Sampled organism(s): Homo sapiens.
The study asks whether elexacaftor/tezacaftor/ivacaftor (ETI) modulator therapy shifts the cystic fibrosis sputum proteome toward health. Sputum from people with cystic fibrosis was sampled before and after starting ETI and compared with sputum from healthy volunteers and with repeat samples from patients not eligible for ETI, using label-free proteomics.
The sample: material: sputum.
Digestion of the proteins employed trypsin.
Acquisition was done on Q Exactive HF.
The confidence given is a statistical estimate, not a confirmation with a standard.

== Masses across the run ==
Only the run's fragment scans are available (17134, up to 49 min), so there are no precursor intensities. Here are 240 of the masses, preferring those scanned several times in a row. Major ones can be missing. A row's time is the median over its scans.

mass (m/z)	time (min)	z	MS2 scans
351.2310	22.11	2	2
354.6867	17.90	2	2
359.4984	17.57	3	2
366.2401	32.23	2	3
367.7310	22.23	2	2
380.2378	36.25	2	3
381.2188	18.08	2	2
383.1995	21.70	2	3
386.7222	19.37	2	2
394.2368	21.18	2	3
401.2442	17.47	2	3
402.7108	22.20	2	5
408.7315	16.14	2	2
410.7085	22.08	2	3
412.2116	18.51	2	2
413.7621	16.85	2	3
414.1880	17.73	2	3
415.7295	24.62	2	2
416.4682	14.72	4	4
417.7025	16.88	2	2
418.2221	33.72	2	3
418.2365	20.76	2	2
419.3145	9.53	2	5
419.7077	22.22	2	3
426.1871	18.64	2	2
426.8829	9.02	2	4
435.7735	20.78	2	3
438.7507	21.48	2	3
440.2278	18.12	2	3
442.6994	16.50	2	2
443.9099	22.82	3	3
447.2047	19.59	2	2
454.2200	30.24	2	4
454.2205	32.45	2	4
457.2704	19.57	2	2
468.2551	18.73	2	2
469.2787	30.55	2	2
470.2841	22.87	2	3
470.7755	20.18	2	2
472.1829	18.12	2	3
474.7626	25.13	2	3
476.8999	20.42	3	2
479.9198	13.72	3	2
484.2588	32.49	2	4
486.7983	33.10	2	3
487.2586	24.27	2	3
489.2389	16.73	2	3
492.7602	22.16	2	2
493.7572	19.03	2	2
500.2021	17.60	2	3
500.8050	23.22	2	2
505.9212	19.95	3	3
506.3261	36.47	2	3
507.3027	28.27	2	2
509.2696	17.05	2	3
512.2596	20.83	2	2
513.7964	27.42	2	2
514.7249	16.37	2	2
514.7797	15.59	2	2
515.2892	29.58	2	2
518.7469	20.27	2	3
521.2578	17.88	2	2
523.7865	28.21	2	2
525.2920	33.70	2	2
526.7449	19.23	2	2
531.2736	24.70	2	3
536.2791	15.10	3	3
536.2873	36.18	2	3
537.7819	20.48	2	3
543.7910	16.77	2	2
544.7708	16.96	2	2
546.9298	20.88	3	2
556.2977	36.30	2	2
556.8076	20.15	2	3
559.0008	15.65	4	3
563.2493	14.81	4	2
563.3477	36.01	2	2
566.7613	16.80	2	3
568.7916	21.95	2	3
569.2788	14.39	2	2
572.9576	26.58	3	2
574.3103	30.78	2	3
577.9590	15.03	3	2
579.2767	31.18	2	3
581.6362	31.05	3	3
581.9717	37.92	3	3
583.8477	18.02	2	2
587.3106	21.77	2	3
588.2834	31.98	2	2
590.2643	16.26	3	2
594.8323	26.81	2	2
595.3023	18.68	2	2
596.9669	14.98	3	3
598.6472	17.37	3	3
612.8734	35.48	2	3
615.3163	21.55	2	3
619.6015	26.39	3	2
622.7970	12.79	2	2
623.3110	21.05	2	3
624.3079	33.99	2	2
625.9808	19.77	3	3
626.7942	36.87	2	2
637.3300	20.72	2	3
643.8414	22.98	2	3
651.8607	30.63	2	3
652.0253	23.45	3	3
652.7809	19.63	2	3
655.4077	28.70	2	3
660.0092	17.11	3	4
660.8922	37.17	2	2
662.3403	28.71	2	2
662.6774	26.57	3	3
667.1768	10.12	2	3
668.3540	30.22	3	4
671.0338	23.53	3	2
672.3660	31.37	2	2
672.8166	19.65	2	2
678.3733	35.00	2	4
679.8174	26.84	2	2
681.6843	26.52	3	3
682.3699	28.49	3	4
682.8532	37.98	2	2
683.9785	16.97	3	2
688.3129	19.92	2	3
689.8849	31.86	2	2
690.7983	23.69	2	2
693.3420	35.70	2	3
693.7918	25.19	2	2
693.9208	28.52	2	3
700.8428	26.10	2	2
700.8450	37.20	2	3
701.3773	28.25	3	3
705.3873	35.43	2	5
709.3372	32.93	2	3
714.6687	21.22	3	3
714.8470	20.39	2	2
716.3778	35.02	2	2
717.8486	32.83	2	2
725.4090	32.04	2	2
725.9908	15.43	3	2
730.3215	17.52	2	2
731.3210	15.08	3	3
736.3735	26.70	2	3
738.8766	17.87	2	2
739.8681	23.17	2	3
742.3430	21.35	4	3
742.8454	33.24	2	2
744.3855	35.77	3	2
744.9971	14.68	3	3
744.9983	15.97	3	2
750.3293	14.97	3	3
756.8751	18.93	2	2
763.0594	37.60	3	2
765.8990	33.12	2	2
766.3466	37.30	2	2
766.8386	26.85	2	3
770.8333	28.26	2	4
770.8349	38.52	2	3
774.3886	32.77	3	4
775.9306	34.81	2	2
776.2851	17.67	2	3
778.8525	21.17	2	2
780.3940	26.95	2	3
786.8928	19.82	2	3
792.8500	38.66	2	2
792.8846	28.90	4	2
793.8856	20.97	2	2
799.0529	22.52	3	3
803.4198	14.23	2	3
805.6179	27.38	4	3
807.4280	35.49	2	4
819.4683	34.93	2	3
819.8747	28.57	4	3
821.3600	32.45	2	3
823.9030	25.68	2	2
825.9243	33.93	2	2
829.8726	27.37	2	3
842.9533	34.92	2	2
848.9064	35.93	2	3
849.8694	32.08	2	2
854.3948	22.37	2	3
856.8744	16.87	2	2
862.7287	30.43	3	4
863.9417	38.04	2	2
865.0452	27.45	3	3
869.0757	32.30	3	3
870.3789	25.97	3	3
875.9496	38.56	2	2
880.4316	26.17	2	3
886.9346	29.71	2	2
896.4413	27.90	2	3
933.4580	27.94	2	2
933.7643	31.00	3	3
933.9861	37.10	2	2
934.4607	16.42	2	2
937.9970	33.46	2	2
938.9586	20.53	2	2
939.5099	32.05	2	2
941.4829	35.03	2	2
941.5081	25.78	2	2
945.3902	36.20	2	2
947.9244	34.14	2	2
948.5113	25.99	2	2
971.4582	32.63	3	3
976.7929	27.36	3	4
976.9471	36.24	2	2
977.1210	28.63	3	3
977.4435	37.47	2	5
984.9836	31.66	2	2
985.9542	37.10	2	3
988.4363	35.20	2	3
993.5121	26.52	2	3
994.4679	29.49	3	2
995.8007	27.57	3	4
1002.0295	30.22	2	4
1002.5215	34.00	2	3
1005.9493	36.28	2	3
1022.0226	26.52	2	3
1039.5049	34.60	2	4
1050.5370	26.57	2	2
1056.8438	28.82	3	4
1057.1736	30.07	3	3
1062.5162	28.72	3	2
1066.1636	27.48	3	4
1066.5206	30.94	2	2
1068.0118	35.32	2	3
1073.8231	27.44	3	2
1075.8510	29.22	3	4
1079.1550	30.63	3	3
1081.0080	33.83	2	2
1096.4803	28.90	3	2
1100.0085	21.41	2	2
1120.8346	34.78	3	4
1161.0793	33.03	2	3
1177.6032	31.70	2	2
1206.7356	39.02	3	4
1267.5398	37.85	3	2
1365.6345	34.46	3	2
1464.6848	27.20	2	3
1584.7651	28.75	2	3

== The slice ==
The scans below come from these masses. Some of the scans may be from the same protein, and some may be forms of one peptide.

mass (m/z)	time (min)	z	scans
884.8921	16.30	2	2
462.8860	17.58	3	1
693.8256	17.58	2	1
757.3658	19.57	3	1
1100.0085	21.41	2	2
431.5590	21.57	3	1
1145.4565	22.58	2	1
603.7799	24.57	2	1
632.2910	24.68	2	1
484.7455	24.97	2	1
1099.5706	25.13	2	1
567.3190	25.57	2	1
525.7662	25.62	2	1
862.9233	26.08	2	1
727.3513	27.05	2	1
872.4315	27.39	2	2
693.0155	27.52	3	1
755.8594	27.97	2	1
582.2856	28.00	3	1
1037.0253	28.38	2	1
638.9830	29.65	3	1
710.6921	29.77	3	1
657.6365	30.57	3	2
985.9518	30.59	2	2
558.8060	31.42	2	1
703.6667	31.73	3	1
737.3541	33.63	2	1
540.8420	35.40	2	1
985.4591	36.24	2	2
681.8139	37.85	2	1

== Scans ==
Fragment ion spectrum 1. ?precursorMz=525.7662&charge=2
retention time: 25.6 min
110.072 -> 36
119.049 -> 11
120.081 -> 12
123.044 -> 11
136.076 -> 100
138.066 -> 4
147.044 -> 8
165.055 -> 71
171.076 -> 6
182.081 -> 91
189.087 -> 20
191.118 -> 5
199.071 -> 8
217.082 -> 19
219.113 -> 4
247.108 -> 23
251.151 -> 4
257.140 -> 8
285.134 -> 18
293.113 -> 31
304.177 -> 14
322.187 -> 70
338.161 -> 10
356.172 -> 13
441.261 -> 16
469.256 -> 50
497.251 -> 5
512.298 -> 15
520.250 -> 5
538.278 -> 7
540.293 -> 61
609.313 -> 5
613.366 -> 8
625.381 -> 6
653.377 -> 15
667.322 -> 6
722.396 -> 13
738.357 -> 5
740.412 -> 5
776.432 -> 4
Peptide: ALHFAISEY 0.99
From: Cystatin-SN (CST1, P01037) (or a close relative)
Fragment assignments:
- 182.081: y1
- 322.187: b3
- 469.256: b4
- 540.293: b5
- 653.377: b6
- 740.412: b7
- 293.113: y2-H2O
- 304.177: b3-H2O
- 722.396: b7-H2O
- 441.261: a4
- 512.298: a5
- 625.381: a6
- 189.087: internal-SE-CO
- 191.118: internal-FA-CO
- 199.071: internal-SE-H2O
- 217.082: internal-SE
- 219.113: internal-FA
- 251.151: internal-LH
- 257.140: internal-HF-CO
- 285.134: internal-HF
- 356.172: internal-HFA
- 110.072: imm H
- 120.081: imm F
- 136.076: imm Y

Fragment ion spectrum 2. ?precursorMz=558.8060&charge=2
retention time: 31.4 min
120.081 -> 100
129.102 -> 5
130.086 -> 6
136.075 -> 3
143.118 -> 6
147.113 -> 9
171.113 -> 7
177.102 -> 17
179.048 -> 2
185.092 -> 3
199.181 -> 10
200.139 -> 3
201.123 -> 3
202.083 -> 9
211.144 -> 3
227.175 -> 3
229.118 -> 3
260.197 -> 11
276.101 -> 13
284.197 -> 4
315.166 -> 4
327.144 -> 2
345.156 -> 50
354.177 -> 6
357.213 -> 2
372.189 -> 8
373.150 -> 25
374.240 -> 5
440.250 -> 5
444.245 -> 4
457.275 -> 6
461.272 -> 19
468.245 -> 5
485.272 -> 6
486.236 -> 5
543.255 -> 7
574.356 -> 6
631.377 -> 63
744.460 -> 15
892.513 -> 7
Peptide: [Gln->pyro-Glu]-QGGFLGLSNIK 0.99
From: Mucin-1 (MUC1, P15941)
Fragment assignments:
- 147.113: y1
- 260.197: y2
- 374.240: y3
- 461.272: y4
- 574.356: y5
- 631.377: y6
- 744.460: y7
- 373.150: b4
- 486.236: b5
- 543.255: b6
- 129.102: y1-H2O
- 130.086: y1-NH3
- 357.213: y3-NH3
- 444.245: y4-NH3
- 345.156: a4
- 143.118: internal-LG-CO
- 171.113: internal-LG
- 201.123: internal-LS
- 202.083: internal-SN
- 284.197: internal-LGL
- 315.166: internal-LSN
- 372.189: internal-GLSN
- 120.081: imm F

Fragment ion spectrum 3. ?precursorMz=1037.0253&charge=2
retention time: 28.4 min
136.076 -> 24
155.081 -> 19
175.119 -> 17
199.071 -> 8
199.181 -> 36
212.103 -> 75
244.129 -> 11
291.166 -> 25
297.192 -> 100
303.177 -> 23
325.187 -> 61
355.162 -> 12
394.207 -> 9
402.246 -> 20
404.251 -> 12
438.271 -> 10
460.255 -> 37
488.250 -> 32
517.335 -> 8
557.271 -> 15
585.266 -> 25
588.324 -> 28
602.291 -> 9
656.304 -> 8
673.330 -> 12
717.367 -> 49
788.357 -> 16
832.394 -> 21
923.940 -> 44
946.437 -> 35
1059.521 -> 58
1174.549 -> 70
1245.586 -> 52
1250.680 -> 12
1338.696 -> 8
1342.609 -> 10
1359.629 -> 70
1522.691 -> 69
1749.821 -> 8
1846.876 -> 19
Peptide: IIPGGIYNADLNDEWVQR 0.99
From: Cystatin-SN (CST1, P01037)
Fragment assignments:
- 175.119: y1
- 303.177: y2
- 402.246: y3
- 588.324: y4
- 717.367: y5
- 832.394: y6
- 946.437: y7
- 1059.521: y8
- 1174.549: y9
- 1245.586: y10
- 1359.629: y11
- 1522.691: y12
- 1749.821: y15
- 1846.876: y16
- 923.940: y16++
- 438.271: b5
- 1342.609: y11-NH3
- 199.181: a2
- 155.081: internal-PG
- 212.103: internal-PGG
- 325.187: internal-IPGG
- 488.250: internal-PGGIY
- 602.291: internal-PGGIYN
- 136.076: imm Y

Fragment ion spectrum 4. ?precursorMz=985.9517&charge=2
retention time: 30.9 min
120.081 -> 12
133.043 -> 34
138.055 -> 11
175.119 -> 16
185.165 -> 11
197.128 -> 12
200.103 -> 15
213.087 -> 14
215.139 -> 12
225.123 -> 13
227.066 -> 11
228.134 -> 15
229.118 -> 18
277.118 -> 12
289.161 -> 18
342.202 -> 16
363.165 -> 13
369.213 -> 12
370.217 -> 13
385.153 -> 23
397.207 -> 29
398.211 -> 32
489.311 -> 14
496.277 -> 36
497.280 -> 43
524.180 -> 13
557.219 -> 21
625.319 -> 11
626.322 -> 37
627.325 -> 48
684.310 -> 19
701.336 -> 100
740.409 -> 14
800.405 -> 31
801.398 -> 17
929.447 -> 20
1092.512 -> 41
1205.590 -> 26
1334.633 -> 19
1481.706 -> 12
Peptide: Q[Deamidated]LC[Carbamidomethyl]SFEIYEVPWENR 0.90 / QLC[Carbamidomethyl]SFEIYEVPWENR with an M+1 precursor 0.05
The extra dalton could be deamidation or an isotope peak.
From: Cystatin-SN (CST1, P01037)
Fragment assignments (best match):
- 175.119: y1
- 289.161: y2
- 701.336: y5
- 800.405: y6
- 929.447: y7
- 1092.512: y8
- 1205.590: y9
- 1334.633: y10
- 1481.706: y11
- 684.310: y5-NH3
- 225.123: b2-H2O
- 385.153: b3-H2O
- 215.139: a2
- 197.128: internal-VP
- 229.118: internal-EV
- 277.118: internal-FE
- 524.180: internal-C[Carbamidomethyl]SFE
- 120.081: imm F
- 133.043: imm C(cam)

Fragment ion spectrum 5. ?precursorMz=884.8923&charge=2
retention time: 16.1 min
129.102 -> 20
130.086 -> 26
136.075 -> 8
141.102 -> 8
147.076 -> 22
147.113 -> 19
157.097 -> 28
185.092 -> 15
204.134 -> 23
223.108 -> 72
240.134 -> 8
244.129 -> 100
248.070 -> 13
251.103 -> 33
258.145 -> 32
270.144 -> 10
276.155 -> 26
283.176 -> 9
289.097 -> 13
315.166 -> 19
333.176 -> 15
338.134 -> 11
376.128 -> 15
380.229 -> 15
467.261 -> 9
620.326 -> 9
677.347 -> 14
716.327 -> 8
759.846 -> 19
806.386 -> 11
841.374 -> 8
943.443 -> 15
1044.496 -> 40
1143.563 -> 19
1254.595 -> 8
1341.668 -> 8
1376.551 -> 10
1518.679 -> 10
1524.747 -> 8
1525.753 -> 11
Peptide: SYSC[Carbamidomethyl]QVTHEGSTVE[Carbamidomethyl]K 0.45 / SYSC[Carbamidomethyl]QVTHE[Carbamidomethyl]GSTVEK 0.15
The site of the modification is ambiguous.
From: Immunoglobulin lambda-1 light chain (P0DOX8) (or a close relative), if the peptide is right
Fragment assignments (best match):
- 147.113: y1
- 333.176: y2
- 620.326: y5
- 677.347: y6
- 806.386: y7
- 943.443: y8
- 1044.496: y9
- 1143.563: y10
- 716.327: y12++
- 1518.679: y13
- 759.846: y13++
- 841.374: y14++
- 251.103: b2
- 338.134: b3
- 129.102: y1-H2O
- 130.086: y1-NH3
- 315.166: y2-H2O
- 1254.595: y11-NH3
- 223.108: a2
- 248.070: internal-SC[Carbamidomethyl]
- 289.097: internal-C[Carbamidomethyl]Q
- 376.128: internal-SC[Carbamidomethyl]Q
- 136.075: imm Y

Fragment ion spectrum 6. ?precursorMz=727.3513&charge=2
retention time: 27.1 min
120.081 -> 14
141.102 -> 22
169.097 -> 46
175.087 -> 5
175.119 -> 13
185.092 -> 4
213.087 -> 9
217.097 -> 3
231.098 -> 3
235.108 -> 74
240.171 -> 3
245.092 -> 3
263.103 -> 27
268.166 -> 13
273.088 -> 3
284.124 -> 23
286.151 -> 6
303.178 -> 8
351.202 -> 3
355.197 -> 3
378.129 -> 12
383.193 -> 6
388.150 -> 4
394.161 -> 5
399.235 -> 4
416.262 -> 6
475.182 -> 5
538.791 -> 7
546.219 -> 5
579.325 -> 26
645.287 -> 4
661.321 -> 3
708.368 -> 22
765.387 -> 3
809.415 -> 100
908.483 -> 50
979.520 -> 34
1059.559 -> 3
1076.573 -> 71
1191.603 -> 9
Peptide: DFDPAVTEYIQR 0.99
From: Fructose-1,6-bisphosphatase 1 (FBP1, P09467)
Fragment assignments:
- 175.119: y1
- 303.178: y2
- 416.262: y3
- 579.325: y4
- 708.368: y5
- 809.415: y6
- 908.483: y7
- 979.520: y8
- 1076.573: y9
- 538.791: y9++
- 1191.603: y10
- 263.103: b2
- 378.129: b3
- 475.182: b4
- 546.219: b5
- 645.287: b6
- 286.151: y2-NH3
- 399.235: y3-NH3
- 661.321: y11-NH3++
- 245.092: b2-H2O
- 235.108: a2
- 141.102: internal-PA-CO
- 169.097: internal-PA
- 185.092: internal-DP-CO
- 213.087: internal-DP
- 231.098: internal-TE
- 268.166: internal-PAV
- 284.124: internal-DPA
- 383.193: internal-DPAV
- 394.161: internal-TEY
- 120.081: imm F

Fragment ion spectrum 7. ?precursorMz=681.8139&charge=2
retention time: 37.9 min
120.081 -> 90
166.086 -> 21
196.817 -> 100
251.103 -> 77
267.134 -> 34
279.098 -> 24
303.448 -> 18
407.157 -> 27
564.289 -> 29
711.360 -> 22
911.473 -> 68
Peptide: DYAGVFSDAGLTF 0.90
From: Complement C3 (C3, P01024)
Fragment assignments:
- 166.086: y1
- 267.134: y2
- 279.098: b2
- 407.157: b4
- 251.103: a2
- 120.081: imm F

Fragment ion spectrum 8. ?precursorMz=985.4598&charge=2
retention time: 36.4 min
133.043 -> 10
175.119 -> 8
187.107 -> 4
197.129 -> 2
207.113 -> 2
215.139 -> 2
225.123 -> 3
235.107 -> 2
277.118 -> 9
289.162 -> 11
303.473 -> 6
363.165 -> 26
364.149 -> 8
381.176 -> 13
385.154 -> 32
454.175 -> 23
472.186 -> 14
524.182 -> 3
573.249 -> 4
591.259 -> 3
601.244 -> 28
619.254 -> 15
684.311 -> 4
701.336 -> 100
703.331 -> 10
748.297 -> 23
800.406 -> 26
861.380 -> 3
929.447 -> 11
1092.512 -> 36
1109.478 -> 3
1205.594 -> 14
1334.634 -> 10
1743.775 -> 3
Relative to scan 4, the neutral mass is about 0.98 Da lighter. The peaks in common include that scan's y1, y2, y5, y6, y7, y8, y9 and y10.
Peptide: QLC[Carbamidomethyl]SFEIYEVPWENR 0.99
From: Cystatin-SN (CST1, P01037)
Fragment assignments:
- 175.119: y1
- 289.162: y2
- 701.336: y5
- 800.406: y6
- 929.447: y7
- 1092.512: y8
- 1205.594: y9
- 1334.634: y10
- 684.311: y5-NH3
- 225.123: b2-NH3
- 385.154: b3-NH3
- 472.186: b4-NH3
- 619.254: b5-NH3
- 748.297: b6-NH3
- 861.380: b7-NH3
- 197.129: internal-VP
- 207.113: internal-SF-CO
- 235.107: internal-SF
- 277.118: internal-FE
- 364.149: internal-SFE
- 524.182: internal-C[Carbamidomethyl]SFE
- 133.043: imm C(cam)

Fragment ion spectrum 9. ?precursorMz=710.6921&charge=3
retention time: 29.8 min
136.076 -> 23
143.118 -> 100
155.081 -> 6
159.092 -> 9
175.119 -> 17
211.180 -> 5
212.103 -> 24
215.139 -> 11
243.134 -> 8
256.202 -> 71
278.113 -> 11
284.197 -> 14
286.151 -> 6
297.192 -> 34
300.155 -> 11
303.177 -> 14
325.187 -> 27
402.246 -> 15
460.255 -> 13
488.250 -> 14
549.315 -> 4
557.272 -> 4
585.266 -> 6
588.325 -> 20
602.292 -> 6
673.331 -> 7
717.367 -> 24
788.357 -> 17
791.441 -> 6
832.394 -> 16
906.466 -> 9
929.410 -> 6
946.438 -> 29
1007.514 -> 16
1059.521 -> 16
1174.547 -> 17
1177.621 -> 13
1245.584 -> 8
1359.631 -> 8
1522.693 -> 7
Compared with scan 3, the neutral mass is about 57.02 Da heavier. Shared peaks include that scan's y5, y6, y7, y8, y9, y10, y11 and y12.
Peptide: [Carbamidomethyl]-IIPGGIYNADLNDEWVQR 0.65
From: Cystatin-SN (CST1, P01037), if the peptide is right
Fragment assignments:
- 175.119: y1
- 303.177: y2
- 402.246: y3
- 588.325: y4
- 717.367: y5
- 832.394: y6
- 946.438: y7
- 1059.521: y8
- 1174.547: y9
- 1245.584: y10
- 1359.631: y11
- 1522.693: y12
- 284.197: b2
- 286.151: y2-NH3
- 929.410: y7-NH3
- 143.118: a1
- 256.202: a2
- 155.081: internal-PG
- 212.103: internal-PGG
- 278.113: internal-YN
- 300.155: internal-ADL
- 325.187: internal-IPGG
- 488.250: internal-PGGIY
- 602.292: internal-PGGIYN
- 136.076: imm Y
- 159.092: imm W

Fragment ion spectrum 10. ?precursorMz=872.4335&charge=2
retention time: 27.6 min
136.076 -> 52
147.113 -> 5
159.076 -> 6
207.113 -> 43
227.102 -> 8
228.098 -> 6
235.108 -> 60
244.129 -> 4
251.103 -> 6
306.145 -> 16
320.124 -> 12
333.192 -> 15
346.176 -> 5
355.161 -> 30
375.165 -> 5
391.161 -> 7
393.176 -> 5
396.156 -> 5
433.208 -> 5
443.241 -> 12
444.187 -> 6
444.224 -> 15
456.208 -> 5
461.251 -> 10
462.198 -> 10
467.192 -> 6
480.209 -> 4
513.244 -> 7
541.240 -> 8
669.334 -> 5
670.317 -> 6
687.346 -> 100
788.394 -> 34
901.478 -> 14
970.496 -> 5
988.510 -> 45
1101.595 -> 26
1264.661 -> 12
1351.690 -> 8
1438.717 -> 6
Peptide: YAASSYLSLTPEQWK 0.99
From: Immunoglobulin lambda-1 light chain (P0DOX8) (or a close relative)
Fragment assignments:
- 147.113: y1
- 333.192: y2
- 461.251: y3
- 687.346: y5
- 788.394: y6
- 901.478: y7
- 988.510: y8
- 1101.595: y9
- 1264.661: y10
- 1351.690: y11
- 1438.717: y12
- 235.108: b2
- 306.145: b3
- 393.176: b4
- 480.209: b5
- 443.241: y3-H2O
- 444.224: y3-NH3
- 669.334: y5-H2O
- 670.317: y5-NH3
- 970.496: y8-H2O
- 375.165: b4-H2O
- 462.198: b5-H2O
- 207.113: a2
- 159.076: internal-AS
- 227.102: internal-PE
- 251.103: internal-SY
- 355.161: internal-PEQ
- 444.187: internal-EQW
- 456.208: internal-TPEQ
- 541.240: internal-PEQW
- 136.076: imm Y

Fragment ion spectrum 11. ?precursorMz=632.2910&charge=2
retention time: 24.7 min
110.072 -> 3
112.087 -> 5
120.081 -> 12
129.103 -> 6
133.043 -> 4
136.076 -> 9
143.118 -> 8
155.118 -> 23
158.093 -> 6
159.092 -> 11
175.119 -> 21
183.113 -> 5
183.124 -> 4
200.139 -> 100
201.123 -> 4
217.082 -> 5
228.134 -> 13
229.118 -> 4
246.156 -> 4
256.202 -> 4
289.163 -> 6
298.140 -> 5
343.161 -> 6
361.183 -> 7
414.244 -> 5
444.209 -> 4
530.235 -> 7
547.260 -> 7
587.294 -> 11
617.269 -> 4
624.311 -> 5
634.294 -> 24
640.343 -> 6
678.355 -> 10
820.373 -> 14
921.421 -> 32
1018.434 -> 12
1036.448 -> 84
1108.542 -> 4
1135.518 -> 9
Peptide: [Carbamidomethyl]-AVDTWSWGER 0.80
From: Galectin-3-binding protein (LGALS3BP, Q08380), if the peptide is right
Fragment assignments:
- 175.119: y1
- 361.183: y3
- 547.260: y4
- 634.294: y5
- 820.373: y6
- 921.421: y7
- 1036.448: y8
- 1135.518: y9
- 228.134: b2
- 343.161: b3
- 444.209: b4
- 158.093: y1-NH3
- 530.235: y4-NH3
- 617.269: y5-NH3
- 1018.434: y8-H2O
- 200.139: a2
- 217.082: internal-DT
- 112.087: imm R-NH3
- 159.092: imm W

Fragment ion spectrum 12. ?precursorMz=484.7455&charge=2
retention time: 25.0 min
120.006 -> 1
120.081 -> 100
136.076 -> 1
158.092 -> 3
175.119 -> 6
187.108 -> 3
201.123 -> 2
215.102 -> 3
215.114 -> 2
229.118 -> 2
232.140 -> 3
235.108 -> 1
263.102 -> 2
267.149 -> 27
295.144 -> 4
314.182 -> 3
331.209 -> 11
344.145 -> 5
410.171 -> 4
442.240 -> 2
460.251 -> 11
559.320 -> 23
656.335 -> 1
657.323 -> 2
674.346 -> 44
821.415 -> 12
Peptide: FFDVEVGR 0.99
From: Cystatin-SN (CST1, P01037) (or a close relative)
Fragment assignments:
- 175.119: y1
- 232.140: y2
- 331.209: y3
- 460.251: y4
- 559.320: y5
- 674.346: y6
- 821.415: y7
- 295.144: b2
- 410.171: b3
- 158.092: y1-NH3
- 215.114: y2-NH3
- 314.182: y3-NH3
- 442.240: y4-H2O
- 656.335: y6-H2O
- 657.323: y6-NH3
- 267.149: a2
- 187.108: internal-DV-CO
- 201.123: internal-VE-CO
- 215.102: internal-DV
- 229.118: internal-VE
- 235.108: internal-FD-CO
- 263.102: internal-FD
- 344.145: internal-DVE
- 120.081: imm F

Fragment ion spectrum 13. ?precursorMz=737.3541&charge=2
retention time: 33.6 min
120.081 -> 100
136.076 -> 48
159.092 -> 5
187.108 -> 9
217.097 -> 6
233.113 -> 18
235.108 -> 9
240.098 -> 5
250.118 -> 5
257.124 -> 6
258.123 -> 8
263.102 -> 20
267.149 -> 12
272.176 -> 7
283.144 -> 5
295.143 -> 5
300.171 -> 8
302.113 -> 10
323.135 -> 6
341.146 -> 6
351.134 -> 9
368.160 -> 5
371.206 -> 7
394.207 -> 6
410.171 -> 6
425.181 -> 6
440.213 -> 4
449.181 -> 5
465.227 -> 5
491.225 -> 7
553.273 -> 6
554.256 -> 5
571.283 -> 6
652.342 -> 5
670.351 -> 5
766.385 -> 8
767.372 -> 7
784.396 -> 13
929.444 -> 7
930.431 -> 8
Peptide: QQTVGGVNYFFDV 0.90
From: Cystatin-SN (CST1, P01037)
Fragment assignments:
- 233.113: y2
- 257.124: b2
- 571.283: b6
- 670.351: b7
- 784.396: b8
- 240.098: b2-NH3
- 341.146: b3-NH3
- 440.213: b4-NH3
- 553.273: b6-H2O
- 554.256: b6-NH3
- 652.342: b7-H2O
- 766.385: b8-H2O
- 767.372: b8-NH3
- 929.444: b9-H2O
- 930.431: b9-NH3
- 235.108: internal-FD-CO
- 263.102: internal-FD
- 267.149: internal-FF-CO
- 295.143: internal-FF
- 410.171: internal-FFD
- 425.181: internal-NYF
- 120.081: imm F
- 136.076: imm Y

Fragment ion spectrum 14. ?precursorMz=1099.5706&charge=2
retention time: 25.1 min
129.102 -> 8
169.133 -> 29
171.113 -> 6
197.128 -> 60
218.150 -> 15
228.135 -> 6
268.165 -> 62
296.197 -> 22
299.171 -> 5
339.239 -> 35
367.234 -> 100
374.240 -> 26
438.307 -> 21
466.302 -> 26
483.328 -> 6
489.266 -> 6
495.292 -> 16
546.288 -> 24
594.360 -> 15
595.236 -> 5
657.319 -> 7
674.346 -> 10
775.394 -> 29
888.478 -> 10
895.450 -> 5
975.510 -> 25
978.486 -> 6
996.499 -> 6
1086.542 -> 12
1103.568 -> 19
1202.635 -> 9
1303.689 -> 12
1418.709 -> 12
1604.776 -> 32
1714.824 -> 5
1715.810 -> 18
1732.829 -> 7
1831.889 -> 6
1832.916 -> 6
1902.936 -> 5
Peptide: VPVAVQGEDTVQSLTQGDGVAK 0.99
From: Complement C3 (C3, P01024)
Fragment assignments:
- 218.150: y2
- 374.240: y4
- 489.266: y5
- 546.288: y6
- 674.346: y7
- 775.394: y8
- 888.478: y9
- 975.510: y10
- 1103.568: y11
- 1202.635: y12
- 1303.689: y13
- 1418.709: y14
- 1604.776: y16
- 1732.829: y17
- 1831.889: y18
- 1902.936: y19
- 197.128: b2
- 296.197: b3
- 367.234: b4
- 466.302: b5
- 594.360: b6
- 895.450: b9
- 996.499: b10
- 129.102: y1-H2O
- 657.319: y7-NH3
- 1086.542: y11-NH3
- 1714.824: y17-H2O
- 1715.810: y17-NH3
- 978.486: b10-H2O
- 169.133: a2
- 339.239: a4
- 438.307: a5
- 171.113: internal-VA
- 228.135: internal-VQ
- 268.165: internal-PVA
- 299.171: internal-AVQ
- 495.292: internal-PVAVQ

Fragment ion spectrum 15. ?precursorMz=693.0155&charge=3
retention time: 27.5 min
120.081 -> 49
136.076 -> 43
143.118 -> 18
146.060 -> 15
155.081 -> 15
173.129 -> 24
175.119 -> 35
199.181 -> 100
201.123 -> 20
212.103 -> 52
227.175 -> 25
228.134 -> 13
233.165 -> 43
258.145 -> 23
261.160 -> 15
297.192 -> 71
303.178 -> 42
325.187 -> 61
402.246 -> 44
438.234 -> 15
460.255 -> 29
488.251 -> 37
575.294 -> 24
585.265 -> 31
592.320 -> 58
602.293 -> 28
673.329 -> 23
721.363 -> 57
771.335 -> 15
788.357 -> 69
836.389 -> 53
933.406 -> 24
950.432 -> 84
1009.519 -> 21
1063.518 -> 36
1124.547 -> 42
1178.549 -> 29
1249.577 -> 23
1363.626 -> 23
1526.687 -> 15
Against scan 3, this peptide measures about 3.99 Da heavier. Shared peaks include that scan's y1, y2 and y3. Shifted by that mass: scan 3's y4 to 592.320, y5 to 721.363, y6 to 836.389, y7 to 950.432, y8 to 1063.518.
Peptide: IIPGGIYNADLNDEW[Trp->Kynurenin]VQR 0.90
From: Cystatin-SN (CST1, P01037)
Fragment assignments:
- 175.119: y1
- 303.178: y2
- 402.246: y3
- 592.320: y4
- 721.363: y5
- 836.389: y6
- 950.432: y7
- 1063.518: y8
- 1178.549: y9
- 1249.577: y10
- 1363.626: y11
- 1526.687: y12
- 227.175: b2
- 575.294: y4-NH3
- 933.406: y7-NH3
- 199.181: a2
- 155.081: internal-PG
- 212.103: internal-PGG
- 228.134: internal-LN
- 325.187: internal-IPGG
- 488.251: internal-PGGIY
- 602.293: internal-PGGIYN
- 136.076: imm Y

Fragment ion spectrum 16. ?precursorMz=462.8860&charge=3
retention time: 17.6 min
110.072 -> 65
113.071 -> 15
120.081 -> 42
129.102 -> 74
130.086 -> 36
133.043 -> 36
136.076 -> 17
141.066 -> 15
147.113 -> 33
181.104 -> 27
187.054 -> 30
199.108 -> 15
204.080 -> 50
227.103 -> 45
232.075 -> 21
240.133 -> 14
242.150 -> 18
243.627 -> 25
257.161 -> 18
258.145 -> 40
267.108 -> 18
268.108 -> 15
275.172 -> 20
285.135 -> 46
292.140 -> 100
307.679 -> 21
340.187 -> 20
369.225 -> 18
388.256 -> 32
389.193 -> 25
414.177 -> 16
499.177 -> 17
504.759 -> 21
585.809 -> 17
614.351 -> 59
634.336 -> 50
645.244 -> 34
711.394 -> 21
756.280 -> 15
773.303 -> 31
Peptide: C[Carbamidomethyl]AFHEQPELQK 0.99
From: Cystatin-SN (CST1, P01037) (or a close relative)
Fragment assignments:
- 147.113: y1
- 275.172: y2
- 388.256: y3
- 614.351: y5
- 307.679: y5++
- 504.759: y8++
- 232.075: b2
- 645.244: b5
- 773.303: b6
- 129.102: y1-H2O
- 130.086: y1-NH3
- 257.161: y2-H2O
- 258.145: y2-NH3
- 756.280: b6-NH3
- 133.043: a1
- 204.080: a2
- 199.108: internal-PE-CO
- 227.103: internal-PE
- 242.150: internal-LQ
- 267.108: internal-HE
- 285.135: internal-FH
- 340.187: internal-PEL
- 414.177: internal-FHE
- 110.072: imm H
- 120.081: imm F

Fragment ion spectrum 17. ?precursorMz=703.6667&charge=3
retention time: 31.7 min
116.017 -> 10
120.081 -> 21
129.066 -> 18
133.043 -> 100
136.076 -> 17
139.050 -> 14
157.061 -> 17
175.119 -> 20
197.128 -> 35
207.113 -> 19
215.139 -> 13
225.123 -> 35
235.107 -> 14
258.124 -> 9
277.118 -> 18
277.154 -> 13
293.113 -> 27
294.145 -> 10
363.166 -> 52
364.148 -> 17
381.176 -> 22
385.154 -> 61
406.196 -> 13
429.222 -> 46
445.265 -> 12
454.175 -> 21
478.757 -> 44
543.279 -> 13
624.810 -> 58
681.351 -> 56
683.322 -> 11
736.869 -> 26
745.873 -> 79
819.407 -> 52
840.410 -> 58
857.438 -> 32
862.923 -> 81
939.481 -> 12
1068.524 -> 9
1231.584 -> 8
Peptide: [Gln->pyro-Glu]-QLC[Carbamidomethyl]SFEIYEVPWENRR 0.99
From: Cystatin-SN (CST1, P01037)
Fragment assignments:
- 175.119: y1
- 445.265: y3
- 857.438: y6
- 429.222: y6++
- 478.757: y7++
- 543.279: y8++
- 624.810: y9++
- 681.351: y10++
- 745.873: y11++
- 819.407: y12++
- 862.923: y13++
- 225.123: b2
- 385.154: b3
- 840.410: y6-NH3
- 939.481: y7-NH3
- 1068.524: y8-NH3
- 1231.584: y9-NH3
- 736.869: y11-H2O++
- 207.113: b2-H2O
- 454.175: b4-H2O
- 197.128: a2
- 235.107: internal-SF
- 277.118: internal-FE
- 277.154: internal-IY
- 293.113: internal-YE
- 364.148: internal-SFE
- 406.196: internal-EIY
- 683.322: internal-PWENR
- 120.081: imm F
- 133.043: imm C(cam)
- 136.076: imm Y

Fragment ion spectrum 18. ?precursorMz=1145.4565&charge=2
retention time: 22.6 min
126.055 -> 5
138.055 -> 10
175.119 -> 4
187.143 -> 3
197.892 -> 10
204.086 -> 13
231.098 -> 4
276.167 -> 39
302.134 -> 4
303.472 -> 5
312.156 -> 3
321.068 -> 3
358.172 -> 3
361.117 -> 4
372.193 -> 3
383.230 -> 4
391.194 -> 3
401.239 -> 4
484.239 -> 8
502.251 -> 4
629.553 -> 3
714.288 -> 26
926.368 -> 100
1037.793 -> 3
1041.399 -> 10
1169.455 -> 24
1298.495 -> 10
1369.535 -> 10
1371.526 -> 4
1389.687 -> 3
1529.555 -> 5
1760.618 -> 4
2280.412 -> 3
Peptide: VSLTEAC[Carbamidomethyl]C[Carbamidomethyl]AEGADPDC[Carbamidomethyl]YDTR 0.99
From: Vitamin D-binding protein (GC, P02774)
Fragment assignments:
- 175.119: y1
- 276.167: y2
- 391.194: y3
- 714.288: y5
- 926.368: y7
- 1041.399: y8
- 1169.455: y10
- 1298.495: y11
- 1369.535: y12
- 1529.555: y13
- 1760.618: y15
- 401.239: b4
- 383.230: b4-H2O
- 231.098: internal-TE
- 302.134: internal-TEA
- 321.068: internal-C[Carbamidomethyl]C[Carbamidomethyl]
- 361.117: internal-EAC[Carbamidomethyl]

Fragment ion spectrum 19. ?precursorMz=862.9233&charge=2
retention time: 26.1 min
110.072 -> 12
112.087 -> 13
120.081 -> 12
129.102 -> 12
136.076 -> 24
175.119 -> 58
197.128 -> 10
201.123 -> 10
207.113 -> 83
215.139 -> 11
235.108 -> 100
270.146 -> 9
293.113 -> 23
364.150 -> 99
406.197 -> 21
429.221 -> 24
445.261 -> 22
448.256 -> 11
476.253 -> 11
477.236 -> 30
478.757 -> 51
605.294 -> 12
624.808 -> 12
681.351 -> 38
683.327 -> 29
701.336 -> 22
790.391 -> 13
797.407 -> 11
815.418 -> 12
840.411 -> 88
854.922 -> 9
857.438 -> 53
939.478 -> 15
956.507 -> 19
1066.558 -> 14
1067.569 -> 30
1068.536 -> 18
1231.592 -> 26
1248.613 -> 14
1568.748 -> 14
Against scan 17, this peptide measures about 384.15 Da lighter. Recurring here: scan 17's y1, y3, y6, y6++, y7++, y9++ and y10++.
Peptide: SFEIYEVPWENRR 0.99
From: Cystatin-SN (CST1, P01037)
Fragment assignments:
- 175.119: y1
- 445.261: y3
- 857.438: y6
- 429.221: y6++
- 956.507: y7
- 478.757: y7++
- 1248.613: y9
- 624.808: y9++
- 681.351: y10++
- 235.108: b2
- 364.150: b3
- 477.236: b4
- 840.411: y6-NH3
- 939.478: y7-NH3
- 1231.592: y9-NH3
- 207.113: a2
- 197.128: internal-VP
- 293.113: internal-YE
- 406.197: internal-EIY
- 683.327: internal-PWENR
- 112.087: imm R-NH3
- 120.081: imm F
- 136.076: imm Y

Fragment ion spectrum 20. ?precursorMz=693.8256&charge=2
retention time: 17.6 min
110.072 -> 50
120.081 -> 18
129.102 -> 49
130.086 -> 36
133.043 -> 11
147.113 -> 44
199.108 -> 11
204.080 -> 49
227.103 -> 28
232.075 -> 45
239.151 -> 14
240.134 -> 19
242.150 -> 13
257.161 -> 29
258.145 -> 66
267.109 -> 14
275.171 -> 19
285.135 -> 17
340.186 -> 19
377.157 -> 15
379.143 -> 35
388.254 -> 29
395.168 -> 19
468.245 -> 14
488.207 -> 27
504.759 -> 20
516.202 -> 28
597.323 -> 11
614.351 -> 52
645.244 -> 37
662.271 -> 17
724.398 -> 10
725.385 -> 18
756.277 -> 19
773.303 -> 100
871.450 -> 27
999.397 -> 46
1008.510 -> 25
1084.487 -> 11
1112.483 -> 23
Same neutral mass as scan 16, at another charge and at about the same time. Recurring here: that scan's b2, b5, b6, y1, y2, y3, y5 and y8++.
Peptide: C[Carbamidomethyl]AFHEQPELQK 0.99
From: Cystatin-SN (CST1, P01037) (or a close relative)
Fragment assignments:
- 147.113: y1
- 275.171: y2
- 388.254: y3
- 614.351: y5
- 871.450: y7
- 1008.510: y8
- 504.759: y8++
- 232.075: b2
- 379.143: b3
- 516.202: b4
- 645.244: b5
- 773.303: b6
- 999.397: b8
- 1112.483: b9
- 129.102: y1-H2O
- 130.086: y1-NH3
- 257.161: y2-H2O
- 258.145: y2-NH3
- 597.323: y5-NH3
- 724.398: y6-H2O
- 725.385: y6-NH3
- 756.277: b6-NH3
- 133.043: a1
- 204.080: a2
- 488.207: a4
- 1084.487: a9
- 199.108: internal-PE-CO
- 227.103: internal-PE
- 242.150: internal-LQ
- 267.109: internal-HE
- 285.135: internal-FH
- 340.186: internal-PEL
- 377.157: internal-HEQ-H2O
- 395.168: internal-HEQ
- 468.245: internal-QPEL
- 110.072: imm H
- 120.081: imm F

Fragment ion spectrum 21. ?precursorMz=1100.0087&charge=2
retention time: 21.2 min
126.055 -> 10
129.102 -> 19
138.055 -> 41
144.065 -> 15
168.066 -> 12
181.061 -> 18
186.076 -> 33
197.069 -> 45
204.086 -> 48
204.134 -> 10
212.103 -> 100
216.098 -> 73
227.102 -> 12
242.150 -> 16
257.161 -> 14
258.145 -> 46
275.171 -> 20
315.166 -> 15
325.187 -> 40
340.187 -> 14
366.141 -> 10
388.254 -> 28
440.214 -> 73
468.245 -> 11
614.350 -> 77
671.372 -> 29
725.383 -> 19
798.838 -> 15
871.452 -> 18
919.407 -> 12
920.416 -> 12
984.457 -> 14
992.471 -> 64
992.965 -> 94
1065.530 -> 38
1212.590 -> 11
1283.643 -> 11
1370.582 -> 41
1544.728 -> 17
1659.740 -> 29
Compared with scan 20, this peptide measures about 812.37 Da heavier. Shared peaks include scan 20's y2, y3, y5 and y7.
Peptide: SQPNLDTC[Carbamidomethyl]AFH[Carbamidomethyl]EQPELQK 0.75
From: Cystatin-SN (CST1, P01037) (or a close relative), if the peptide is right
Fragment assignments:
- 275.171: y2
- 388.254: y3
- 614.350: y5
- 871.452: y7
- 1065.530: y8
- 1212.590: y9
- 1283.643: y10
- 1544.728: y12
- 1659.740: y13
- 992.471: y16++
- 216.098: b2
- 129.102: y1-H2O
- 257.161: y2-H2O
- 258.145: y2-NH3
- 725.383: y6-NH3
- 325.187: internal-PNL
- 340.187: internal-PEL
- 440.214: internal-PNLD
- 468.245: internal-QPEL
- 992.965: y16++ isotope

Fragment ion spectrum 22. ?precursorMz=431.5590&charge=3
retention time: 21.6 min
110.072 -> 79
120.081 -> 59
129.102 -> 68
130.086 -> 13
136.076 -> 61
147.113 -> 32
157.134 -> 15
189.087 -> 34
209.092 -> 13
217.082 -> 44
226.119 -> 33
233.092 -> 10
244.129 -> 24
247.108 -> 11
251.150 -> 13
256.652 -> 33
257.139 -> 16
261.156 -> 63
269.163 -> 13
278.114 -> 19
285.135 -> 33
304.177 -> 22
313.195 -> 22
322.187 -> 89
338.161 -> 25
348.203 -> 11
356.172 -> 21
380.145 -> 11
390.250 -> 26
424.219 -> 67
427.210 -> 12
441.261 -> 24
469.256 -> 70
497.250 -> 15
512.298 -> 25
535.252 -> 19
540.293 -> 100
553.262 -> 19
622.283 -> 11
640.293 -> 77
Relative to scan 1, the neutral mass is about 242.14 Da heavier. Shared peaks include scan 1's b3, b4 and b5. Shifted by that mass: that scan's y1 to 424.219 (y3 here).
Peptide: ALHFAISEYNK 0.99
From: Cystatin-SN (CST1, P01037) (or a close relative)
Fragment assignments:
- 147.113: y1
- 261.156: y2
- 424.219: y3
- 553.262: y4
- 640.293: y5
- 322.187: b3
- 469.256: b4
- 540.293: b5
- 129.102: y1-H2O
- 130.086: y1-NH3
- 244.129: y2-NH3
- 535.252: y4-H2O
- 622.283: y5-H2O
- 304.177: b3-H2O
- 157.134: a2
- 441.261: a4
- 512.298: a5
- 189.087: internal-SE-CO
- 217.082: internal-SE
- 251.150: internal-LH
- 257.139: internal-HF-CO
- 278.114: internal-YN
- 285.135: internal-HF
- 356.172: internal-HFA
- 380.145: internal-SEY
- 110.072: imm H
- 120.081: imm F
- 136.076: imm Y

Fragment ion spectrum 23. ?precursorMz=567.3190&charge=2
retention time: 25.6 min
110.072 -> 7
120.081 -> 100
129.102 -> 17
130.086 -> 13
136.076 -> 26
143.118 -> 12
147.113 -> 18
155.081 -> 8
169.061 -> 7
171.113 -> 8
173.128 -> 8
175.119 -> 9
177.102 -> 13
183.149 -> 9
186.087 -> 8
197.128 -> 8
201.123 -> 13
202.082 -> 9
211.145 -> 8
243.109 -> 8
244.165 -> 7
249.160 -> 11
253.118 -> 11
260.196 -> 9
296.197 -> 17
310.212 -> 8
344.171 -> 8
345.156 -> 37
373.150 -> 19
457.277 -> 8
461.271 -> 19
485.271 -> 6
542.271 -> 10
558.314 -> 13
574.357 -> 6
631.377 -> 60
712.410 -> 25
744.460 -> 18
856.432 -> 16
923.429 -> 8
Against scan 2, the neutral mass is about 17.03 Da heavier. The peaks in common include that scan's y1, y2, y4, y5, y6 and y7.
Peptide: QGGFLGLSNIK 0.99
From: Mucin-1 (MUC1, P15941)
Fragment assignments:
- 147.113: y1
- 260.196: y2
- 461.271: y4
- 574.357: y5
- 631.377: y6
- 744.460: y7
- 186.087: b2
- 243.109: b3
- 129.102: y1-H2O
- 130.086: y1-NH3
- 169.061: b2-NH3
- 373.150: b4-NH3
- 542.271: b6-H2O
- 856.432: b9-H2O
- 558.314: prec-H2O++
- 143.118: internal-LG-CO
- 171.113: internal-LG
- 173.128: internal-LS-CO
- 201.123: internal-LS
- 202.082: internal-SN
- 120.081: imm F

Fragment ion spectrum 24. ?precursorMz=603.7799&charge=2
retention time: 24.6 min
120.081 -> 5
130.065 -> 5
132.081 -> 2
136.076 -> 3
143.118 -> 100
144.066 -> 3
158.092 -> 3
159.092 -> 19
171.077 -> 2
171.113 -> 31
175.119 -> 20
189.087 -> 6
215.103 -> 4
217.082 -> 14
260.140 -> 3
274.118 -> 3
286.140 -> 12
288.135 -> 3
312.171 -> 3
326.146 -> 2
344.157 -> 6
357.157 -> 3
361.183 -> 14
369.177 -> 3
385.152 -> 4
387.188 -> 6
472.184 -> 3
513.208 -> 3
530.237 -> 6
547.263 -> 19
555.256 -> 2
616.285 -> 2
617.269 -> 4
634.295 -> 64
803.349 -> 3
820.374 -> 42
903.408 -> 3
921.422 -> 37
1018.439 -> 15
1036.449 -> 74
Peptide: AVDTWSWGER 0.99
From: Galectin-3-binding protein (LGALS3BP, Q08380)
Fragment assignments:
- 175.119: y1
- 361.183: y3
- 547.263: y4
- 634.295: y5
- 820.374: y6
- 921.422: y7
- 1036.449: y8
- 171.113: b2
- 286.140: b3
- 387.188: b4
- 903.408: b8
- 158.092: y1-NH3
- 344.157: y3-NH3
- 530.237: y4-NH3
- 616.285: y5-H2O
- 617.269: y5-NH3
- 803.349: y6-NH3
- 1018.439: y8-H2O
- 369.177: b4-H2O
- 555.256: b5-H2O
- 143.118: a2
- 189.087: internal-DT-CO
- 215.103: internal-VD
- 217.082: internal-DT
- 260.140: internal-TW-CO
- 274.118: internal-WS
- 288.135: internal-TW
- 159.092: imm W

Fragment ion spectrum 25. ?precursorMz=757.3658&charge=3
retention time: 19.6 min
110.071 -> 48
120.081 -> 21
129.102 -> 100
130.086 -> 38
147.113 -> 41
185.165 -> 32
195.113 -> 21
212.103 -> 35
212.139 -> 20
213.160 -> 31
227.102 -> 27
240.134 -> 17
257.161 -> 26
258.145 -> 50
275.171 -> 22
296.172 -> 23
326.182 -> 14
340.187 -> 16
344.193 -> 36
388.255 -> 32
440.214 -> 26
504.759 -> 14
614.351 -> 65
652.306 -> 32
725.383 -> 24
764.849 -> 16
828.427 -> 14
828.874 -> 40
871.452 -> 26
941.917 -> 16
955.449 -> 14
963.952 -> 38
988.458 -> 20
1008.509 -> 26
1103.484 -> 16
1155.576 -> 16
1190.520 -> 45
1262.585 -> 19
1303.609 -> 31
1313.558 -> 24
Against scan 20, this peptide measures about 883.44 Da heavier. The peaks in common include scan 20's y1, y2, y3, y5, y7, y8 and y8++. Moved by the same mass: that scan's b3 to 1262.585 (b11 here).
Peptide: KSQPNLDTC[Carbamidomethyl]AFHEQPELQK 0.99
From: Cystatin-SN (CST1, P01037) (or a close relative)
Fragment assignments:
- 147.113: y1
- 275.171: y2
- 388.255: y3
- 614.351: y5
- 871.452: y7
- 1008.509: y8
- 504.759: y8++
- 1155.576: y9
- 963.952: y16++
- 344.193: b3
- 1262.585: b11
- 764.849: b13++
- 828.874: b14++
- 941.917: b16++
- 129.102: y1-H2O
- 130.086: y1-NH3
- 257.161: y2-H2O
- 258.145: y2-NH3
- 725.383: y6-NH3
- 955.449: y16-NH3++
- 326.182: b3-H2O
- 212.103: internal-PN
- 227.102: internal-PE
- 340.187: internal-PEL
- 440.214: internal-PNLD
- 110.071: imm H
- 120.081: imm F

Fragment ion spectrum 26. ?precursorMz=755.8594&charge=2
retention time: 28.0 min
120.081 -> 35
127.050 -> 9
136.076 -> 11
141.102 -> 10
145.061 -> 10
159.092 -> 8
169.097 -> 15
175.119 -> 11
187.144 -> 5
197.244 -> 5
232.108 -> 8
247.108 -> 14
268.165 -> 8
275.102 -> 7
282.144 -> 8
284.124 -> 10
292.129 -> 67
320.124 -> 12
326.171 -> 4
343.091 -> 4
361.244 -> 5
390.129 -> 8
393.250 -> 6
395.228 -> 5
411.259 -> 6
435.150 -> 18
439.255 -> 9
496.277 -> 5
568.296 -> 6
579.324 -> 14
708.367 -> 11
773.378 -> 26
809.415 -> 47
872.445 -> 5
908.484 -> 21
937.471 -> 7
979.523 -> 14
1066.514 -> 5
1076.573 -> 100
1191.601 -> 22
Compared with scan 6, this peptide measures about 57.02 Da heavier. Shared peaks include scan 6's y1, y4, y5, y6, y7, y8, y9 and y10. Shifted by that mass: scan 6's b2 to 320.124, b3 to 435.150.
Peptide: [Carbamidomethyl]-DFDPAVTEYIQR 0.65 / D[Carbamidomethyl]FDPAVTEYIQR 0.05
The site of the modification is ambiguous.
From: Fructose-1,6-bisphosphatase 1 (FBP1, P09467), if the peptide is right
Fragment assignments (best match):
- 175.119: y1
- 579.324: y4
- 708.367: y5
- 809.415: y6
- 908.484: y7
- 979.523: y8
- 1076.573: y9
- 1191.601: y10
- 320.124: b2
- 435.150: b3
- 145.061: a1
- 292.129: a2
- 141.102: internal-PA-CO
- 169.097: internal-PA
- 268.165: internal-PAV
- 284.124: internal-DPA
- 120.081: imm F
- 136.076: imm Y

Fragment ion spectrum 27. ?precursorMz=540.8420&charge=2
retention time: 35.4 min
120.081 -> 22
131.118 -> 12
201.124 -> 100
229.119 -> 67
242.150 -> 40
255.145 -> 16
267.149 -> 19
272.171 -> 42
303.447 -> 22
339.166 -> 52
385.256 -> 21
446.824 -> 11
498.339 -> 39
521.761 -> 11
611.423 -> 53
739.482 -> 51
Peptide: DLLQLLLPR 0.99
From: Galectin-3-binding protein (LGALS3BP, Q08380)
Fragment assignments:
- 272.171: y2
- 385.256: y3
- 498.339: y4
- 611.423: y5
- 739.482: y6
- 229.119: b2
- 255.145: y2-NH3
- 201.124: a2
- 242.150: internal-LQ

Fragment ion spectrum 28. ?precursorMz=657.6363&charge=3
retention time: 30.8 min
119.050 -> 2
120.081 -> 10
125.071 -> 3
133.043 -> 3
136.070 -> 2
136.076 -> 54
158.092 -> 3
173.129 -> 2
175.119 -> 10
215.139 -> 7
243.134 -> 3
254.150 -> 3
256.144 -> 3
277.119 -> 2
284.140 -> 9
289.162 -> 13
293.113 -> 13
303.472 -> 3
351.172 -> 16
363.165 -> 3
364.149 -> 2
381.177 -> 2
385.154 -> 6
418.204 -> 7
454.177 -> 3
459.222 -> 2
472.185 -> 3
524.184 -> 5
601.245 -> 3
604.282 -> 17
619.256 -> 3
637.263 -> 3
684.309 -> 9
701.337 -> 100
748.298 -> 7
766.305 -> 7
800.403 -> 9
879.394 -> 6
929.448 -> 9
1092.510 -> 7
Same neutral mass as scan 4, in a different charge state and at about the same time. The peaks in common include that scan's y1, y2, y5, y6, y7 and y8.
Peptide: Q[Deamidated]LC[Carbamidomethyl]SFEIYEVPWENR 0.98
From: Cystatin-SN (CST1, P01037)
Fragment assignments:
- 175.119: y1
- 289.162: y2
- 418.204: y3
- 604.282: y4
- 701.337: y5
- 351.172: y5++
- 800.403: y6
- 929.448: y7
- 1092.510: y8
- 243.134: b2
- 637.263: b5
- 766.305: b6
- 879.394: b7
- 158.092: y1-NH3
- 684.309: y5-NH3
- 385.154: b3-H2O
- 472.185: b4-H2O
- 619.256: b5-H2O
- 748.298: b6-H2O
- 215.139: a2
- 256.144: internal-PW-CO
- 277.119: internal-FE
- 284.140: internal-PW
- 293.113: internal-YE
- 364.149: internal-SFE
- 524.184: internal-C[Carbamidomethyl]SFE
- 120.081: imm F
- 133.043: imm C(cam)
- 136.076: imm Y

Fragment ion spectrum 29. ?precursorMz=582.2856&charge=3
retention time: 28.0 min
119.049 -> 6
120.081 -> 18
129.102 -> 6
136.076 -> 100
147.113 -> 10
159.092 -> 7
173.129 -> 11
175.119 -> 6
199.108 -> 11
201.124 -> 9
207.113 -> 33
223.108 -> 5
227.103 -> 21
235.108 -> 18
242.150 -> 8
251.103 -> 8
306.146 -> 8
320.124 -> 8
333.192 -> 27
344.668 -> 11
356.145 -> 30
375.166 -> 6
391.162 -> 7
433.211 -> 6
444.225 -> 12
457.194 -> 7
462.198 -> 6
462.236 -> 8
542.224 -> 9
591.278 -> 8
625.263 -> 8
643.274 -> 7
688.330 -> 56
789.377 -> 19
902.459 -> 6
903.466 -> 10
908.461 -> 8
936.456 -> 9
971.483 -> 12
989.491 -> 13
Compared with scan 10, this peptide measures about 0.98 Da heavier. Recurring here: scan 10's b2, b3, y1 and y2. Moved by the same mass: that scan's y3 to 462.236, y5 to 688.330, y6 to 789.377, y7 to 902.459, y8 to 989.491.
Peptide: YAASSYLSLTPEQ[Deamidated]WK 0.99
From: Immunoglobulin lambda-1 light chain (P0DOX8) (or a close relative)
Fragment assignments:
- 147.113: y1
- 333.192: y2
- 462.236: y3
- 591.278: y4
- 688.330: y5
- 344.668: y5++
- 789.377: y6
- 902.459: y7
- 989.491: y8
- 235.108: b2
- 306.146: b3
- 643.274: b6
- 129.102: y1-H2O
- 444.225: y3-H2O
- 223.108: y3-NH3++
- 971.483: y8-H2O
- 375.166: b4-H2O
- 462.198: b5-H2O
- 625.263: b6-H2O
- 207.113: a2
- 173.129: internal-LS-CO
- 199.108: internal-TP
- 201.124: internal-LS
- 227.103: internal-PE
- 251.103: internal-SY
- 356.145: internal-PEQ[Deamidated]
- 457.194: internal-TPEQ[Deamidated]
- 542.224: internal-PEQ[Deamidated]W
- 136.076: imm Y
- 159.092: imm W

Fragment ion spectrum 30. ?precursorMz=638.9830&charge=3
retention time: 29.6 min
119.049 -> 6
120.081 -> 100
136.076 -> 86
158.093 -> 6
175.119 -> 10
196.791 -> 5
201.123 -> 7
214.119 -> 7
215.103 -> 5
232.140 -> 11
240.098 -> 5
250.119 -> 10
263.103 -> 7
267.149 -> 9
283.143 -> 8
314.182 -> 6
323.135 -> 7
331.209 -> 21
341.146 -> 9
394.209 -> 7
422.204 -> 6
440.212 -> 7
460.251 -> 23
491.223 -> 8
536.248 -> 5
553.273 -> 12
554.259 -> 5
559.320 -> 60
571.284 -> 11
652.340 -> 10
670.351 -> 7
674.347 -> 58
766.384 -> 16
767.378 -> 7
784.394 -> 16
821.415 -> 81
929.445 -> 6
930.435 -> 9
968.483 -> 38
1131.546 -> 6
Relative to scan 13, the neutral mass is about 441.23 Da heavier. Recurring here: scan 13's b6, b7 and b8. Moved by the same mass: scan 13's y2 to 674.347 (y6 here).
Peptide: QQTVGGVNYFFDVEVGR 0.99
From: Cystatin-SN (CST1, P01037)
Fragment assignments:
- 175.119: y1
- 232.140: y2
- 331.209: y3
- 460.251: y4
- 559.320: y5
- 674.347: y6
- 821.415: y7
- 968.483: y8
- 1131.546: y9
- 571.284: b6
- 670.351: b7
- 784.394: b8
- 158.093: y1-NH3
- 314.182: y3-NH3
- 240.098: b2-NH3
- 341.146: b3-NH3
- 440.212: b4-NH3
- 553.273: b6-H2O
- 554.259: b6-NH3
- 652.340: b7-H2O
- 766.384: b8-H2O
- 929.445: b9-H2O
- 930.435: b9-NH3
- 201.123: internal-TV
- 214.119: internal-VN
- 215.103: internal-DV
- 263.103: internal-FD
- 120.081: imm F
- 136.076: imm Y

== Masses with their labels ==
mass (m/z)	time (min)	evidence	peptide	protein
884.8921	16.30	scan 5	SYSC[Carbamidomethyl]QVTHEGSTVE[Carbamidomethyl]K (only a guess)	Immunoglobulin lambda-1 light chain (P0DOX8) (or a close relative), if the peptide is right
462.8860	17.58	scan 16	C[Carbamidomethyl]AFHEQPELQK	CST1 (or a close relative)
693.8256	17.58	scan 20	C[Carbamidomethyl]AFHEQPELQK	CST1 (or a close relative)
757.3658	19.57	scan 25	KSQPNLDTC[Carbamidomethyl]AFHEQPELQK	CST1 (or a close relative)
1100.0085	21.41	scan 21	SQPNLDTC[Carbamidomethyl]AFH[Carbamidomethyl]EQPELQK (uncertain)	CST1 (or a close relative), if the peptide is right
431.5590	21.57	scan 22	ALHFAISEYNK	CST1 (or a close relative)
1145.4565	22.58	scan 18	VSLTEAC[Carbamidomethyl]C[Carbamidomethyl]AEGADPDC[Carbamidomethyl]YDTR	GC
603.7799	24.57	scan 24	AVDTWSWGER	LGALS3BP
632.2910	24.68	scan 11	[Carbamidomethyl]-AVDTWSWGER (uncertain)	LGALS3BP, if the peptide is right
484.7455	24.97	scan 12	FFDVEVGR	CST1 (or a close relative)
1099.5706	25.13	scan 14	VPVAVQGEDTVQSLTQGDGVAK	C3
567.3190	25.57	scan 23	QGGFLGLSNIK	MUC1
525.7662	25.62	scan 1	ALHFAISEY	CST1 (or a close relative)
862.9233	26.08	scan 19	SFEIYEVPWENRR	CST1
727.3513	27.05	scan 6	DFDPAVTEYIQR	FBP1
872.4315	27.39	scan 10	YAASSYLSLTPEQWK	Immunoglobulin lambda-1 light chain (P0DOX8) (or a close relative)
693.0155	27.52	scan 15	IIPGGIYNADLNDEW[Trp->Kynurenin]VQR	CST1
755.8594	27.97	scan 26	[Carbamidomethyl]-DFDPAVTEYIQR (uncertain)	FBP1, if the peptide is right
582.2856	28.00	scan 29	YAASSYLSLTPEQ[Deamidated]WK	Immunoglobulin lambda-1 light chain (P0DOX8) (or a close relative)
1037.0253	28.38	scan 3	IIPGGIYNADLNDEWVQR	CST1
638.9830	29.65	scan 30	QQTVGGVNYFFDVEVGR	CST1
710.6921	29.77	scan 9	[Carbamidomethyl]-IIPGGIYNADLNDEWVQR (uncertain)	CST1, if the peptide is right
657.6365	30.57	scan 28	Q[Deamidated]LC[Carbamidomethyl]SFEIYEVPWENR	CST1
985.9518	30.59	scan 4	Q[Deamidated]LC[Carbamidomethyl]SFEIYEVPWENR	CST1
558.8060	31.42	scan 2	[Gln->pyro-Glu]-QGGFLGLSNIK	MUC1
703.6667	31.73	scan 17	[Gln->pyro-Glu]-QLC[Carbamidomethyl]SFEIYEVPWENRR	CST1
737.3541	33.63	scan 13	QQTVGGVNYFFDV	CST1
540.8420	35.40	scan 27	DLLQLLLPR	LGALS3BP
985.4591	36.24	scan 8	QLC[Carbamidomethyl]SFEIYEVPWENR	CST1
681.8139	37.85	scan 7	DYAGVFSDAGLTF	C3

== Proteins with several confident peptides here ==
- Scans 1, 3, 4, 8, 12, 13, 15, 16, 17, 19, 20, 22, 25, 28 and 30: 11 peptides of Cystatin-SN (CST1, P01037). These scans cover residues 29-57, 75-91, 96-114 and 116-131 of its 141 residues. 5 of the peptides could also come from a close relative. Scans 9 and 21 may belong here too.
- Scans 7 and 14: 2 peptides of Complement C3 (C3, P01024). These scans cover residues 387-408 and 634-646 of its 1663 residues.
- Scans 24 and 27: 2 peptides of Galectin-3-binding protein (LGALS3BP, Q08380). These scans cover residues 302-310 and 324-333 of its 585 residues. Scan 11 may belong here too.